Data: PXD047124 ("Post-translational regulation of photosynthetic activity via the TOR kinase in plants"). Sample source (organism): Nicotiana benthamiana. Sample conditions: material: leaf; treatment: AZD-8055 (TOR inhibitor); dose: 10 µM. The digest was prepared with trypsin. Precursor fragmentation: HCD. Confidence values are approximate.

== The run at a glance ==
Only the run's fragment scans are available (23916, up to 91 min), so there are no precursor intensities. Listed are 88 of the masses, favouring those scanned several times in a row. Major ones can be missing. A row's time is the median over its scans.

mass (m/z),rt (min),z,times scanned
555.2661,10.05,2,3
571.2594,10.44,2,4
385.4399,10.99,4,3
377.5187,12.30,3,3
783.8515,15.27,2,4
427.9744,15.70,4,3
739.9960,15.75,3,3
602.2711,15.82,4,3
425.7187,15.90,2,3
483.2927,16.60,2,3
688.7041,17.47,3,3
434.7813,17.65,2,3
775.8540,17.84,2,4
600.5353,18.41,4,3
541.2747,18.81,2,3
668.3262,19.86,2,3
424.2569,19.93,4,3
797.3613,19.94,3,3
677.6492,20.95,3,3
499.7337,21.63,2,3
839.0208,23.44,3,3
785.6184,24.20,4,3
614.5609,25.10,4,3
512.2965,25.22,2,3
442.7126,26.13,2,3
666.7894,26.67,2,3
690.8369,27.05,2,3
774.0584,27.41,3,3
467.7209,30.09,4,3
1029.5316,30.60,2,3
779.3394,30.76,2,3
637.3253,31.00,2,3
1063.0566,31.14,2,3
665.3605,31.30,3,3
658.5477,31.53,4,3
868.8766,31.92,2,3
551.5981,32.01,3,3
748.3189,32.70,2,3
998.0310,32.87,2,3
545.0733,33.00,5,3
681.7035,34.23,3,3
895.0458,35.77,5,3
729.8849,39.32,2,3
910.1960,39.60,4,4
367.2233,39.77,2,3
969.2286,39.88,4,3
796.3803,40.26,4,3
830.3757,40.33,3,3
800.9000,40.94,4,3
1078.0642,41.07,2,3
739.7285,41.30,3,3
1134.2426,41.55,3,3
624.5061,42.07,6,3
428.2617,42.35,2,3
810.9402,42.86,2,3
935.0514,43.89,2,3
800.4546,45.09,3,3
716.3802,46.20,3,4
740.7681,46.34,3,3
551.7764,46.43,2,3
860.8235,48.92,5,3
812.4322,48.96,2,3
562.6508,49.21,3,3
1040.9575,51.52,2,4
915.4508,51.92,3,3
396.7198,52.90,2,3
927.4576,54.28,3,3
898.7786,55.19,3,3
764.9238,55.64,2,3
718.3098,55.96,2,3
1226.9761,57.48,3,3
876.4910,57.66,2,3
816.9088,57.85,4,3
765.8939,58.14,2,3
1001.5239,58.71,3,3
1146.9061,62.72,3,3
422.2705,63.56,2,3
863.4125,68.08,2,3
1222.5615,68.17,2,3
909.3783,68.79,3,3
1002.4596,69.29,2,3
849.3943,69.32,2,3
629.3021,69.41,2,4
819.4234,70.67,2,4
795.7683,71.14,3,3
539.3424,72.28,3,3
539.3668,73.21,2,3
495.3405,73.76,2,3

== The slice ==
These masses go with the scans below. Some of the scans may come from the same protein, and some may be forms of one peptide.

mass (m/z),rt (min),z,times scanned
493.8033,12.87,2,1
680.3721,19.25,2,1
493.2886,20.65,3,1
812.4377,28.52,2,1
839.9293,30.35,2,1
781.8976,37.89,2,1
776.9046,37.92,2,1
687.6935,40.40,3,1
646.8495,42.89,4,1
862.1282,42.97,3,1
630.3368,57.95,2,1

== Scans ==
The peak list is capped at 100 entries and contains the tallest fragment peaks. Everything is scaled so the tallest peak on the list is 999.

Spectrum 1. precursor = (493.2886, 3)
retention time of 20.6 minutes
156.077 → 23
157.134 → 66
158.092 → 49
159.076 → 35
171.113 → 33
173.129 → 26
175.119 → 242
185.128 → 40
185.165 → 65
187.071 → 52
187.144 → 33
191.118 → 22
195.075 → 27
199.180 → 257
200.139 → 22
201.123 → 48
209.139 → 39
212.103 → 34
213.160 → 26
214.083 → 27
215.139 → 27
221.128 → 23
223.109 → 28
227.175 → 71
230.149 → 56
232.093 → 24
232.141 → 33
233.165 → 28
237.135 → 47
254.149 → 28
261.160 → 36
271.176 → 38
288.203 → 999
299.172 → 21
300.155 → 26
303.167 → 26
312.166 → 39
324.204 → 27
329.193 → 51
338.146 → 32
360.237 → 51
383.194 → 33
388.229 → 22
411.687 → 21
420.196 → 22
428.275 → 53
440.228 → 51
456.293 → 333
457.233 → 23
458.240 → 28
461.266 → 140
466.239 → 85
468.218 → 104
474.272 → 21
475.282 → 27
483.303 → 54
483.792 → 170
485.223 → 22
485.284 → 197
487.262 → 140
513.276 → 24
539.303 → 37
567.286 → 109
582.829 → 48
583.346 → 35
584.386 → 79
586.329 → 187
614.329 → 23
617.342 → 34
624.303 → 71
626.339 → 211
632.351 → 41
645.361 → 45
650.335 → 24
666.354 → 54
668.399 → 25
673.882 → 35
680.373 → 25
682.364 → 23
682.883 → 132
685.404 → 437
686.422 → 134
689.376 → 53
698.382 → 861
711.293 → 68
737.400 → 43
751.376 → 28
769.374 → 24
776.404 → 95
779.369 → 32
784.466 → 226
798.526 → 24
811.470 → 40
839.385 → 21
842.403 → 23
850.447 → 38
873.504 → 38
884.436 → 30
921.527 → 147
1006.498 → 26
Annotation:
  158.092 y1-NH3+
  175.119 y1+
  199.180 a2+
  214.083 int. SSG-H2O
  227.175 b2+
  232.093 int. SSG
  232.141 y2+
  312.166 y3-NH3+
  329.193 y3+
  388.229 b8-H2O++
  461.266 y9++
  487.262 y5+
  582.829 y12++
  586.329 y6+
  617.342 y13-H2O++
  626.339 y13++
  673.882 y14-H2O++
  682.883 y14++
  685.404 y7+
  784.466 y8+
  921.527 y9+
Best hit: ILSSGVHVVVGTPGR
Posterior probability: 99%
Could also be: nothing close
From: Eukaryotic initiation factor 4A-9 (Q40471, Nicotiana tabacum)

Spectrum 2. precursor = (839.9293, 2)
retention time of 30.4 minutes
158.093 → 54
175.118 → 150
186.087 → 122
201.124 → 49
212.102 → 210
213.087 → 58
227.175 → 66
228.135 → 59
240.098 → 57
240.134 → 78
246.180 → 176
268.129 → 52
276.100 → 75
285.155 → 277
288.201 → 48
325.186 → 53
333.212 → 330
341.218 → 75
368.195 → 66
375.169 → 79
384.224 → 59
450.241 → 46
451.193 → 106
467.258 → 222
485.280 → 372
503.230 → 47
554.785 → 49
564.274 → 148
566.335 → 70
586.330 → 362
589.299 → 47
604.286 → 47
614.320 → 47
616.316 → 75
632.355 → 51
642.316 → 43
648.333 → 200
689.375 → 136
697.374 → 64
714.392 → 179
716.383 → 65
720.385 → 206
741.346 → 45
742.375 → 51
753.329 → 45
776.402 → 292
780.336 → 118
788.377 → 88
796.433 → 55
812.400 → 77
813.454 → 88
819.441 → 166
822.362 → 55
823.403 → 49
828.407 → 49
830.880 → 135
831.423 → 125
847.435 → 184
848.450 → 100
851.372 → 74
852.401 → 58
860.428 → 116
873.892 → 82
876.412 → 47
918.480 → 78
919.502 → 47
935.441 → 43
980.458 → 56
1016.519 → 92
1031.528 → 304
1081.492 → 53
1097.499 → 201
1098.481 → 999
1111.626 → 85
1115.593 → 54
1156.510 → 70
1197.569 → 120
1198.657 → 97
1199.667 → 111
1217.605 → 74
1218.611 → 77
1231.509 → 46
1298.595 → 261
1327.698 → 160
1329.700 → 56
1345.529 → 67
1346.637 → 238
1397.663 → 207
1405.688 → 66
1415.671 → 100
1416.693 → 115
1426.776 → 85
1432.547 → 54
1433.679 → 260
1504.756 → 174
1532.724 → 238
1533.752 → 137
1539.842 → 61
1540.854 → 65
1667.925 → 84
Annotation:
  212.102 a2+
  240.098 b2+
  246.180 y2+
  325.186 int. PNL
  333.212 y3+
  450.241 b8-NH3++
  451.193 b4+
  564.274 b5+
  648.333 y5+
  720.385 y12++
  819.441 b7+
  831.423 precursor-NH3++
  860.428 y7+
  1016.519 y8+
  1031.528 b9+
  1115.593 y9+
  1217.605 b10+
  1218.611 b10+ isotope
  1346.637 b11+
  1405.688 a12+
  1415.671 b12-H2O+
  1433.679 b12+
  1504.756 a13+
  1532.724 b13+
Best hit: [Gln->pyro-Glu]-QQPNLVRPDWESVK
Posterior probability: 99%
Could also be: nothing close
From: 5-amino-6-(5-phosphoribosylamino)uracil reductase (LOC104227617, A0A1U7WHS6, Nicotiana sylvestris)

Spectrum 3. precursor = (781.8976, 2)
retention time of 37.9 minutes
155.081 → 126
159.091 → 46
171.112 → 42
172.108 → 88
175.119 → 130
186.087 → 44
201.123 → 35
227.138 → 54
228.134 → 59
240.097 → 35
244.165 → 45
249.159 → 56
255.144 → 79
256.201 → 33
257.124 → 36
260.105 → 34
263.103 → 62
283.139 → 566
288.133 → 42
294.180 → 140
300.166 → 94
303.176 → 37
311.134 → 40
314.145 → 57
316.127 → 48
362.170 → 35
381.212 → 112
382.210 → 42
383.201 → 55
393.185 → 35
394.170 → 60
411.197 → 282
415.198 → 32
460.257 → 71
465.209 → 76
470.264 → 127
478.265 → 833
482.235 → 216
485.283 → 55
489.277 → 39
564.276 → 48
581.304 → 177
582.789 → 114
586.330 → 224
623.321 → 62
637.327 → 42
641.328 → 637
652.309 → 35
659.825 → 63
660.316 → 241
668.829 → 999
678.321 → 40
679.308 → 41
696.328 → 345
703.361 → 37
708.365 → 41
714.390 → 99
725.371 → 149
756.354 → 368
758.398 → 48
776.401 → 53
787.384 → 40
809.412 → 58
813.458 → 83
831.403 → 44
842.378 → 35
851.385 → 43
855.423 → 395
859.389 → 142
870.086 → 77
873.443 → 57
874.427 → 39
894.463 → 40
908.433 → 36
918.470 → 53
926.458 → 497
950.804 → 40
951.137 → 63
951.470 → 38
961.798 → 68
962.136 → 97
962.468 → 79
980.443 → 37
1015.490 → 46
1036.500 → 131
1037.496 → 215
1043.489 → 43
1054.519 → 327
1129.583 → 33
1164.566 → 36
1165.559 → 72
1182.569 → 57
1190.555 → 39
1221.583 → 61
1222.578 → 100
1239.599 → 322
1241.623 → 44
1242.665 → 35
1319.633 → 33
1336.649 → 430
Annotation:
  155.081 int. PG
  171.112 int. AV
  186.087 int. GQ
  227.138 b2+
  257.124 int. QQ
  283.139 int. PGQ
  294.180 y2+
  314.145 int. GQQ
  381.212 b4+
  411.197 int. PGQQ
  460.257 y4-H2O+
  478.265 y4+
  482.235 int. PGQQA
  581.304 int. PGQQAV
  582.789 y10-H2O++
  623.321 y5-H2O+
  637.327 b6+
  641.328 y5+
  659.825 y12-H2O++
  660.316 y12-NH3++
  668.829 y12++
  708.365 b7+
  725.371 y13++
  756.354 y6+
  855.423 y7+
  926.458 y8+
  1036.500 y9-H2O+
  1037.496 y9-NH3+
  1054.519 y9+
  1164.566 b11-H2O+
  1165.559 b11-NH3+
  1182.569 b11+
  1221.583 y11-H2O+
  1222.578 y11-NH3+
  1239.599 y11+
  1319.633 y12-NH3+
  1336.649 y12+
Best hit: [Acetyl]-ALPGQQAVDYPSFK
Posterior probability: 99%
Could also be: nothing close
From: GTP-binding nuclear protein Ran-A1 (RAN-A1, P41918, Nicotiana tabacum)

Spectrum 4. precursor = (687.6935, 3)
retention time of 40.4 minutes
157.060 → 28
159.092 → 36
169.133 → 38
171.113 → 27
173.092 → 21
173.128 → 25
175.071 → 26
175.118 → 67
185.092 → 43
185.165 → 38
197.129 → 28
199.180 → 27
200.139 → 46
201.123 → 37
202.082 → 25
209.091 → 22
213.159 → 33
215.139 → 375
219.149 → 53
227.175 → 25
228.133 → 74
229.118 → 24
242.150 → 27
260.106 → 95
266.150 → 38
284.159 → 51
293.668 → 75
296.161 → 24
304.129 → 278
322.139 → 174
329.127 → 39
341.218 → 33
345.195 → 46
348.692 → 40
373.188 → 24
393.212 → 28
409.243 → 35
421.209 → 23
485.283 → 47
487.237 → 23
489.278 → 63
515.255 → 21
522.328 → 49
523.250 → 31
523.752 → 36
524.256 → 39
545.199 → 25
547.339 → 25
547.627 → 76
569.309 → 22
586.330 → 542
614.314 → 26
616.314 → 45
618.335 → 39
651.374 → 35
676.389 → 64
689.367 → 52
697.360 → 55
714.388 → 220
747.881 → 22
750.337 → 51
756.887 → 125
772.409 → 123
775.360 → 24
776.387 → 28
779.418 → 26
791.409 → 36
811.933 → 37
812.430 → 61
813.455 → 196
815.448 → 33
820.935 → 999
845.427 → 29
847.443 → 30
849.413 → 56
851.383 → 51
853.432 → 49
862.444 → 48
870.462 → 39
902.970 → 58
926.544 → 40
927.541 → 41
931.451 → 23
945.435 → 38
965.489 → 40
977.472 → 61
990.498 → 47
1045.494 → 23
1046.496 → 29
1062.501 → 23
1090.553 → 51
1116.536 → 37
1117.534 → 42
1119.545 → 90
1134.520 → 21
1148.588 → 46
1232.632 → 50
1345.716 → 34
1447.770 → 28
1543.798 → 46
Annotation:
  157.060 b2-H2O+
  175.071 b2+
  200.139 y3-NH3++
  296.161 int. PPT
  304.129 b3-H2O+
  322.139 b3+
  393.212 a4+
  409.243 int. PPTL
  421.209 b4+
  487.237 y8-NH3++
  522.328 int. PPTLI
  547.339 y4+
  651.374 int. PPTLIE
  676.389 y5+
  772.409 y13++
  791.409 y6+
  811.933 y14-H2O++
  812.430 y14-NH3++
  820.935 y14++
  845.427 y7-NH3+
  862.444 y7+
  870.462 y15++
  990.498 y8+
  1119.545 y9+
  1232.632 y10+
  1345.716 y11+
  1543.798 y13+
Best hit: SSFVPPTLIEQADEMIRK
Posterior probability: 99%
Could also be: nothing close
From: Cell division cycle 5-like protein (LOC107784858, A0AC58TYD5, Nicotiana tabacum)

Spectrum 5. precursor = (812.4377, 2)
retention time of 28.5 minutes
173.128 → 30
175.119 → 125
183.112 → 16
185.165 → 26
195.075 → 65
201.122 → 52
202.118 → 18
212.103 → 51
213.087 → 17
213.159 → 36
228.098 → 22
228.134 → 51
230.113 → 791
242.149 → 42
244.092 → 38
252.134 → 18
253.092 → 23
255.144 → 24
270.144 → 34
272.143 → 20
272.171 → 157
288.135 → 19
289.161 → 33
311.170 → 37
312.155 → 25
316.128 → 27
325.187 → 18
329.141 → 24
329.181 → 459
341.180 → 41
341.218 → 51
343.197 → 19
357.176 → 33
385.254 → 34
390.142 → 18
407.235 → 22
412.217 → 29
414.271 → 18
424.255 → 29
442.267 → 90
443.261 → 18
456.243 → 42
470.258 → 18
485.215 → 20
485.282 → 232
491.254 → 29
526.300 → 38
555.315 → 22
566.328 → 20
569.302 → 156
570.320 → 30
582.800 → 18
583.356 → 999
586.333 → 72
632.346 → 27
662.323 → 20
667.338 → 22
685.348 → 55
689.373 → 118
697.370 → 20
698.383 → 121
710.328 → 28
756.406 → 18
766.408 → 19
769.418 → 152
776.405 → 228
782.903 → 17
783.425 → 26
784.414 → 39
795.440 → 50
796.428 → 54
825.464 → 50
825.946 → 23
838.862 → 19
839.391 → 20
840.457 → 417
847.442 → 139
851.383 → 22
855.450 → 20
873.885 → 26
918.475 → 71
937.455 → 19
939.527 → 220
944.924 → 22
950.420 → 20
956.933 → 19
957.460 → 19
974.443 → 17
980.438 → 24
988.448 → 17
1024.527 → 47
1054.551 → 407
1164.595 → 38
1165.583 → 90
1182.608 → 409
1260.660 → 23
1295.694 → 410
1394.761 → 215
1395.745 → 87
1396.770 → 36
Annotation:
  175.119 y1+
  185.165 int. VL-CO
  202.118 a2+
  212.103 b2-H2O+
  213.087 b2-NH3+
  213.159 int. VL
  228.134 int. QV
  230.113 b2+
  242.149 int. LQ
  244.092 int. QD
  255.144 y2-NH3+
  272.171 y2+
  311.170 b3-H2O+
  312.155 b3-NH3+
  329.181 b3+
  341.218 int. QVL
  357.176 int. LQD
  385.254 y3+
  412.217 y8-NH3++
  414.271 a4+
  424.255 b4-H2O+
  442.267 b4+
  456.243 int. VLQD
  566.328 y5-NH3+
  570.320 b5+
  582.800 y11-H2O++
  583.356 y5+
  667.338 b6-H2O+
  685.348 b6+
  689.373 y13-NH3++
  698.383 y6+
  766.408 b7-H2O+
  769.418 y7+
  784.414 b7+
  840.457 y8+
  855.450 b8+
  939.527 y9+
  1054.551 y10+
  1164.595 y11-H2O+
  1165.583 y11-NH3+
  1182.608 y11+
  1295.694 y12+
  1394.761 y13+
Best hit: TQVLQDVAADPTLPR
Posterior probability: 99%
Could also be: nothing close
From: DNA-directed RNA polymerase subunit (LOC104246154, A0A1U7YE40, Nicotiana sylvestris)

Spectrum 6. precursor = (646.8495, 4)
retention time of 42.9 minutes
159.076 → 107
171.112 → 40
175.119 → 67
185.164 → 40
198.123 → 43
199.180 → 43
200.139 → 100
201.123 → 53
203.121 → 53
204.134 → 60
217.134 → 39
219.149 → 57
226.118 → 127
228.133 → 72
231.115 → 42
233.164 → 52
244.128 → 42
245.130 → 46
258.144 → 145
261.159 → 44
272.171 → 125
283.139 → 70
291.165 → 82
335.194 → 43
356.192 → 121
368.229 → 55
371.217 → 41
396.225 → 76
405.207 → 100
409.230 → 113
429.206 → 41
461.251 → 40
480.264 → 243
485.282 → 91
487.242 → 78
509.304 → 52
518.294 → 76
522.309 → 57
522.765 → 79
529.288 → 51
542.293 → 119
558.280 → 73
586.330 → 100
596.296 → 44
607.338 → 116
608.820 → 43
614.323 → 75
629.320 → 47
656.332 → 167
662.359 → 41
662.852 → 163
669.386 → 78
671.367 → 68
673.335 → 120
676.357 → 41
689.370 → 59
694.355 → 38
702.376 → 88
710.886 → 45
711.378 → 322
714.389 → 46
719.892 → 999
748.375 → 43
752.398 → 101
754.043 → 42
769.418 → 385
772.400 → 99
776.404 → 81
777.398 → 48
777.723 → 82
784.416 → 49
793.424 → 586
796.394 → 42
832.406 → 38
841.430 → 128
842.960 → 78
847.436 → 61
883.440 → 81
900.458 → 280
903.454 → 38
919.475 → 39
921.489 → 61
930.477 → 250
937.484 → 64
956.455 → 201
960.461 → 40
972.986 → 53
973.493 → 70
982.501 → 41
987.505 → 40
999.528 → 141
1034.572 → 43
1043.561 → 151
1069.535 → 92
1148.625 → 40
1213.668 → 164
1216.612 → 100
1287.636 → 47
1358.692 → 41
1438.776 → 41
Annotation:
  171.112 int. GL
  198.123 int. PQ-CO
  200.139 a2+
  203.121 int. MV-CO
  204.134 y2+
  226.118 int. PQ
  228.133 b2+
  231.115 int. MV
  245.130 int. IM
  283.139 int. PQG
  291.165 y3+
  356.192 int. QIN
  396.225 int. PQGL
  405.207 y4+
  429.206 int. KQGD
  480.264 y13+++
  509.304 int. PQGLL
  518.294 y5+
  529.288 y14+++
  607.338 y11++
  629.320 y6-NH3+
  656.332 b6+
  662.359 y12-H2O++
  662.852 y12-NH3++
  671.367 y12++
  710.886 y13-H2O++
  711.378 y13-NH3++
  719.892 y13++
  752.398 b7-NH3+
  769.418 b7+
  784.416 y14-H2O++
  793.424 y7+
  842.960 y15++
  883.440 b8-NH3+
  900.458 b8+
  930.477 y8+
  982.501 b9-NH3+
  999.528 b9+
  1043.561 y9+
  1213.668 y11+
  1438.776 y13+
Best hit: NLKQGDIMVFPQGLLHFQINSGK
Posterior probability: 99%
Could also be: nothing close
From: Germin-like protein (LOC104233238, A0A1U7WYB1, Nicotiana sylvestris)

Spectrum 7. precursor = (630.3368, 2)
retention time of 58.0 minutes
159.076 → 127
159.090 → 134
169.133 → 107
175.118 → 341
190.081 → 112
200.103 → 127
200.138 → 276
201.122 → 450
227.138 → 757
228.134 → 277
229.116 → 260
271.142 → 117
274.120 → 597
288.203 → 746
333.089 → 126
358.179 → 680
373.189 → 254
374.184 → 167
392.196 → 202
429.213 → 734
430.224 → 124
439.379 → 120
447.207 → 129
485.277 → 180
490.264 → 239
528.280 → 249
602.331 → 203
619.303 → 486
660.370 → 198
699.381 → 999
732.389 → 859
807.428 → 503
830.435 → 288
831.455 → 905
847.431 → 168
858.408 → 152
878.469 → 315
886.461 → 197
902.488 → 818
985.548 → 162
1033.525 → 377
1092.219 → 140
Annotation:
  175.118 y1+
  201.122 int. DL-CO
  227.138 b2+
  229.116 int. DL
  288.203 y2+
  358.179 b3+
  429.213 b4+
  490.264 y4+
  528.280 b5+
  619.303 y5+
  732.389 y6+
  831.455 y7+
  902.488 y8+
  1033.525 y9+
Best hit: [Acetyl]-ALMAVLESDLR
Posterior probability: 99%
Could also be: nothing close
From: Uncharacterized protein LOC107816080 isoform X1 (LOC107816080, A0AC58U4A7, Nicotiana tabacum)

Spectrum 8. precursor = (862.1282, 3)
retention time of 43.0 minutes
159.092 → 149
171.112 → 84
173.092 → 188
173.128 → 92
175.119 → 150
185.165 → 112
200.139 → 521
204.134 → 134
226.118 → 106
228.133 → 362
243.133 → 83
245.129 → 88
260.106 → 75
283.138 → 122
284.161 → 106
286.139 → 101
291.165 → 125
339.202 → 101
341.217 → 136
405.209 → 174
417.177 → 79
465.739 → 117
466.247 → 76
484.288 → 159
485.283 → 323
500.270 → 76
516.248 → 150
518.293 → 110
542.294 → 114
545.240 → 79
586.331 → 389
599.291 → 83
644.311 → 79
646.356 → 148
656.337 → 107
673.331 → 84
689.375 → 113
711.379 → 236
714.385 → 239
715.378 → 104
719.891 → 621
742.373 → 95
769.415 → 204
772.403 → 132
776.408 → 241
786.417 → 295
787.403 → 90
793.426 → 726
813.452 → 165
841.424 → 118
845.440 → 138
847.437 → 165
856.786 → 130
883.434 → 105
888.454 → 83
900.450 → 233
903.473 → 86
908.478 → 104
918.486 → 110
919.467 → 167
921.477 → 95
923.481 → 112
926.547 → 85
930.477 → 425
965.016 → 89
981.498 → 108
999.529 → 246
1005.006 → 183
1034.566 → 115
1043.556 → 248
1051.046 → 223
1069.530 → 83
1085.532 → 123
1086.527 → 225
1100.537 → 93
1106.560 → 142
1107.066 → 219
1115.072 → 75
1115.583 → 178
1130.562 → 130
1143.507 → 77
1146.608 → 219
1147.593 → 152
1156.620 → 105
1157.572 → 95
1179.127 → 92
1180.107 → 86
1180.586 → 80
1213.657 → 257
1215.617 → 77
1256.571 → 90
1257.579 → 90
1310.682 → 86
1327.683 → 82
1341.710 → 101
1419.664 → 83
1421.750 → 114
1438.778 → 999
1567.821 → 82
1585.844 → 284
The same neutral mass as scan 6, at another charge and at about the same time. Shared peaks include scan 6's y4+, y5+, y7+, y8+, y9+, y11+, y13+ and y13++.
Annotation:
  171.112 int. GL
  200.139 a2+
  204.134 y2+
  226.118 int. PQ
  228.133 b2+
  245.129 int. FP
  283.138 int. PQG
  286.139 int. GDI
  291.165 y3+
  339.202 b3-NH3+
  405.209 y4+
  417.177 int. GDIM
  465.739 y8++
  484.288 b4+
  500.270 b9++
  518.293 y5+
  646.356 y6+
  656.337 b6+
  711.379 y13-NH3++
  719.891 y13++
  769.415 b7+
  776.408 y7-NH3+
  786.417 y21+++
  793.426 y7+
  883.434 b8-NH3+
  900.450 b8+
  908.478 y16++
  930.477 y8+
  965.016 y17++
  999.529 b9+
  1043.556 y9+
  1051.046 y19++
  1106.560 y20-NH3++
  1107.066 y20-NH3++ isotope
  1115.072 y20++
  1115.583 y20++ isotope
  1146.608 b10+
  1147.593 b20++
  1179.127 y21++
  1213.657 y11+
  1341.710 y12+
  1421.750 y13-NH3+
  1438.778 y13+
  1567.821 y14-H2O+
  1585.844 y14+
Best hit: NLKQGDIMVFPQGLLHFQINSGK
Posterior probability: 99%
Could also be: nothing close
From: Germin-like protein (LOC104233238, A0A1U7WYB1, Nicotiana sylvestris)

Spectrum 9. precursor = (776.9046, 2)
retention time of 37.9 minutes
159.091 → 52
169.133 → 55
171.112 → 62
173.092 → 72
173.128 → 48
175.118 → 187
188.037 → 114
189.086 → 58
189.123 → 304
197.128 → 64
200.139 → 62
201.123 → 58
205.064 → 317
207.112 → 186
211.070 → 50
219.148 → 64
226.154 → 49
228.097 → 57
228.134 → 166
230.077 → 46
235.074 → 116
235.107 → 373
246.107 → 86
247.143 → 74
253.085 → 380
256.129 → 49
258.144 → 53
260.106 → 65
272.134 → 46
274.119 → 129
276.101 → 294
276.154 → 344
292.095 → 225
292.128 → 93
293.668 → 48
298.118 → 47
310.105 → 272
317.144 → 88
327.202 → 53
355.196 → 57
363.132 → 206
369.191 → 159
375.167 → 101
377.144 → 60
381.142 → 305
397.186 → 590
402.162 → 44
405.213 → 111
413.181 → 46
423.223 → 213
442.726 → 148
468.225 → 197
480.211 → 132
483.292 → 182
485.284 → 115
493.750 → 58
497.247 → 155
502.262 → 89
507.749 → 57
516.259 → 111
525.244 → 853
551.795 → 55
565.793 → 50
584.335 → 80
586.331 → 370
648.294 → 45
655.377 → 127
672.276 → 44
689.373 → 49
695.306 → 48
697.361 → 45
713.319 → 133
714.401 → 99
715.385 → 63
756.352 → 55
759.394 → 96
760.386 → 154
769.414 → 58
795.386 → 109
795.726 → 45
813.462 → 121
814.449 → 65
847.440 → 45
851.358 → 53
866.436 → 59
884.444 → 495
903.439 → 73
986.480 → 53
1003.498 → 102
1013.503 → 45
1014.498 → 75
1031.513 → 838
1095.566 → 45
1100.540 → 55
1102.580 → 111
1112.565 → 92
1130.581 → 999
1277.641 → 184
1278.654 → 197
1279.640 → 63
Annotation:
  171.112 y2-H2O+
  189.123 y2+
  226.154 b2+
  256.129 int. PSA
  258.144 y3-H2O+
  274.119 int. FSG-H2O
  276.154 y3+
  292.128 int. FSG
  355.196 int. PSAV
  377.144 int. NDF
  402.162 int. TAND
  405.213 y4-H2O+
  423.223 y4+
  442.726 b9++
  483.292 b5+
  507.749 b10-NH3++
  516.259 b10++
  565.793 b11++
  584.335 b6+
  655.377 b7+
  769.414 b8+
  866.436 b9-H2O+
  884.444 b9+
  1013.503 b10-H2O+
  1031.513 b10+
  1102.580 a11+
  1112.565 b11-H2O+
  1130.581 b11+
  1277.641 b12+
  1278.654 b12+ isotope
Best hit: KPSAVTANDFVFSGL
Posterior probability: 99%
Could also be: nothing close
From: Germin-like protein (LOC104233238, A0A1U7WYB1, Nicotiana sylvestris)

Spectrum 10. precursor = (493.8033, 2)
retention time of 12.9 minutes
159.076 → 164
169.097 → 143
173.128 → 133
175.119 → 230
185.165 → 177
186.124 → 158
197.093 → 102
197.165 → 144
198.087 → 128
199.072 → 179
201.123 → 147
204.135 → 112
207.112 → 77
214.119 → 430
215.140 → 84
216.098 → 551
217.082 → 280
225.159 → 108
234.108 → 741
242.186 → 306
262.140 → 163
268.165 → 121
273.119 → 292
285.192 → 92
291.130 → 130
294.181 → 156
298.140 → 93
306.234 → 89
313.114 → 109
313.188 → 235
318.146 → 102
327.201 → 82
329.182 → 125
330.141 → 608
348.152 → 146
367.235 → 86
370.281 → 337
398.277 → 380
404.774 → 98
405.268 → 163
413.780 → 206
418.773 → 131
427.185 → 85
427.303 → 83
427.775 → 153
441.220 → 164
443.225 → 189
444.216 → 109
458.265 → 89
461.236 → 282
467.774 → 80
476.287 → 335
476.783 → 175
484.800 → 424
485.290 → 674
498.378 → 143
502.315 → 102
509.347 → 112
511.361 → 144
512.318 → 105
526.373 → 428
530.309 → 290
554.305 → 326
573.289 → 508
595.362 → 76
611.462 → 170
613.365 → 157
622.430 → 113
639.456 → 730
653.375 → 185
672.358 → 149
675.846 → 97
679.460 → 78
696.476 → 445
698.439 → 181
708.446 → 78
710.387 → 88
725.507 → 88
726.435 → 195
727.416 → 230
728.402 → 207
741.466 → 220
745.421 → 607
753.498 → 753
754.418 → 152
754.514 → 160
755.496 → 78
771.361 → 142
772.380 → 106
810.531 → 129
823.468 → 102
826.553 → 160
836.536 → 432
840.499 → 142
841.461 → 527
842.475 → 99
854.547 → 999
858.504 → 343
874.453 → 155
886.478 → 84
Annotation:
  159.076 int. GT
  186.124 int. KG
  216.098 y2-H2O+
  217.082 y2-NH3+
  225.159 b2-NH3+
  234.108 y2+
  242.186 b2+
  273.119 y3-H2O+
  285.192 int. KGV
  291.130 y3+
  327.201 int. GVLG
  329.182 int. LGGT
  330.141 y4-H2O+
  348.152 y4+
  370.281 b3+
  398.277 int. LKGV
  418.773 b9-H2O++
  427.303 b4+
  427.775 b9++
  443.225 y5-H2O+
  461.236 y5+
  484.800 precursor-H2O++
  485.290 precursor-NH3++
  498.378 a5+
  509.347 b5-NH3+
  526.373 b5+
  611.462 a6+
  622.430 b6-NH3+
  639.456 b6+
  696.476 b7+
  725.507 a8+
  727.416 y8-H2O+
  745.421 y8+
  753.498 b8+
  826.553 a9+
  836.536 b9-H2O+
  840.499 y9-H2O+
  854.547 b9+
  858.504 y9+
Best hit: KLKGVLGGTN
Posterior probability: 99%
Could also be: nothing close
From: Germin-like protein (LOC104233238, A0A1U7WYB1, Nicotiana sylvestris)
Likely co-fragmented peptide: FSTVIHER [z=2] - y1+ 175.119, y3+ 441.220, y4+ 554.305, y5+ 653.375, y6+ 754.418

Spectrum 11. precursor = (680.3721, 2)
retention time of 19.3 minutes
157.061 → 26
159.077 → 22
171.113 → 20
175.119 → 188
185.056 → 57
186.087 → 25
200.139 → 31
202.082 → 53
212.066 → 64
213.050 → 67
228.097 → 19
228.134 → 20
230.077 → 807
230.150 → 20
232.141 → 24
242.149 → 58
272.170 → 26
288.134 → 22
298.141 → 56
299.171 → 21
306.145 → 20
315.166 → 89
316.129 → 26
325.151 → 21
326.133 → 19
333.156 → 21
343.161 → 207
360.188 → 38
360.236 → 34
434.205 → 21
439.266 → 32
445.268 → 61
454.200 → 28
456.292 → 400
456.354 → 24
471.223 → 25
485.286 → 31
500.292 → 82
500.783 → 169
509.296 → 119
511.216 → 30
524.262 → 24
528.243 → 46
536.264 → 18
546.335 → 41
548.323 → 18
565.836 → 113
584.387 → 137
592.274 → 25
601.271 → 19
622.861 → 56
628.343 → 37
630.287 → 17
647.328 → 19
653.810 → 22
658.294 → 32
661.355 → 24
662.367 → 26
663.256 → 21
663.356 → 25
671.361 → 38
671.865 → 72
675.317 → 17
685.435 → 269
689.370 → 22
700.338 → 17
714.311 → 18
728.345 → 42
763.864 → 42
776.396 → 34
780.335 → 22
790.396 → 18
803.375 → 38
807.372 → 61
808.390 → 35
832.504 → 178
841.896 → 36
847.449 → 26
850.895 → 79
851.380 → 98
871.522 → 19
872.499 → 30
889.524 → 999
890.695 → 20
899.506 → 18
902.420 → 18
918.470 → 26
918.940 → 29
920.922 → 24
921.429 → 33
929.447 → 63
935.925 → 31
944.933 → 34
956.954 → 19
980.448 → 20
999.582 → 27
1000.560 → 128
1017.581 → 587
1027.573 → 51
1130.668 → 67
Annotation:
  175.119 y1+
  186.087 int. QG
  200.139 int. NI-CO
  202.082 a2+
  212.066 b2-H2O+
  213.050 b2-NH3+
  228.134 int. NI
  230.077 b2+
  230.150 int. TK
  242.149 int. IQ
  288.134 int. GFT-H2O
  299.171 int. IQG
  306.145 int. GFT
  315.166 a3+
  325.151 b3-H2O+
  326.133 b3-NH3+
  333.156 int. QGF
  343.161 b3+
  434.205 int. QGFT
  439.266 y4-NH3+
  445.268 y8++
  456.292 y4+
  471.223 b4+
  500.292 y9-H2O++
  500.783 y9-NH3++
  509.296 y9++
  511.216 b5-NH3+
  528.243 b5+
  565.836 y10++
  584.387 y5+
  622.861 y11++
  671.361 precursor-H2O++
  671.865 precursor-NH3++
  675.317 b6+
  685.435 y6+
  832.504 y7+
  871.522 y8-H2O+
  872.499 y8-NH3+
  889.524 y8+
  999.582 y9-H2O+
  1000.560 y9-NH3+
  1017.581 y9+
  1130.668 y10+
Best hit: DNIQGFTKPAIR
Posterior probability: 75%
Could also be: nothing close

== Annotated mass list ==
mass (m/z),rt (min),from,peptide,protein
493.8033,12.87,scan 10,KLKGVLGGTN,Germin-like protein (A0A1U7WYB1)
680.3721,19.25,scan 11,DNIQGFTKPAIR (uncertain),-
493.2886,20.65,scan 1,ILSSGVHVVVGTPGR,Eukaryotic initiation factor 4A-9 (Q40471)
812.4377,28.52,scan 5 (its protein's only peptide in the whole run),TQVLQDVAADPTLPR,DNA-directed RNA polymerase subunit (A0A1U7YE40) (rests on one peptide)
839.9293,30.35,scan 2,[Gln->pyro-Glu]-QQPNLVRPDWESVK,5-amino-6-(5-phosphoribosylamino)uracil reductase (A0A1U7WHS6)
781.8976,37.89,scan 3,[Acetyl]-ALPGQQAVDYPSFK,RAN-A1
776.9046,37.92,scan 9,KPSAVTANDFVFSGL,Germin-like protein (A0A1U7WYB1)
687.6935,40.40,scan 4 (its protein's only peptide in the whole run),SSFVPPTLIEQADEMIRK,Cell division cycle 5-like protein (A0AC58TYD5) (rests on one peptide)
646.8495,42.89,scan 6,NLKQGDIMVFPQGLLHFQINSGK,Germin-like protein (A0A1U7WYB1)
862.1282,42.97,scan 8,NLKQGDIMVFPQGLLHFQINSGK,Germin-like protein (A0A1U7WYB1)
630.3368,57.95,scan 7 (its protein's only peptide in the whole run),[Acetyl]-ALMAVLESDLR,Uncharacterized protein LOC107816080 isoform X1 (A0AC58U4A7) (rests on one peptide)

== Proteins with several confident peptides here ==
- Scans 6, 8, 9 and 10: 3 peptides of Germin-like protein (LOC104233238, A0A1U7WYB1, Nicotiana sylvestris). These scans cover residues 41-55, 133-155 and 201-210 of its 210 residues.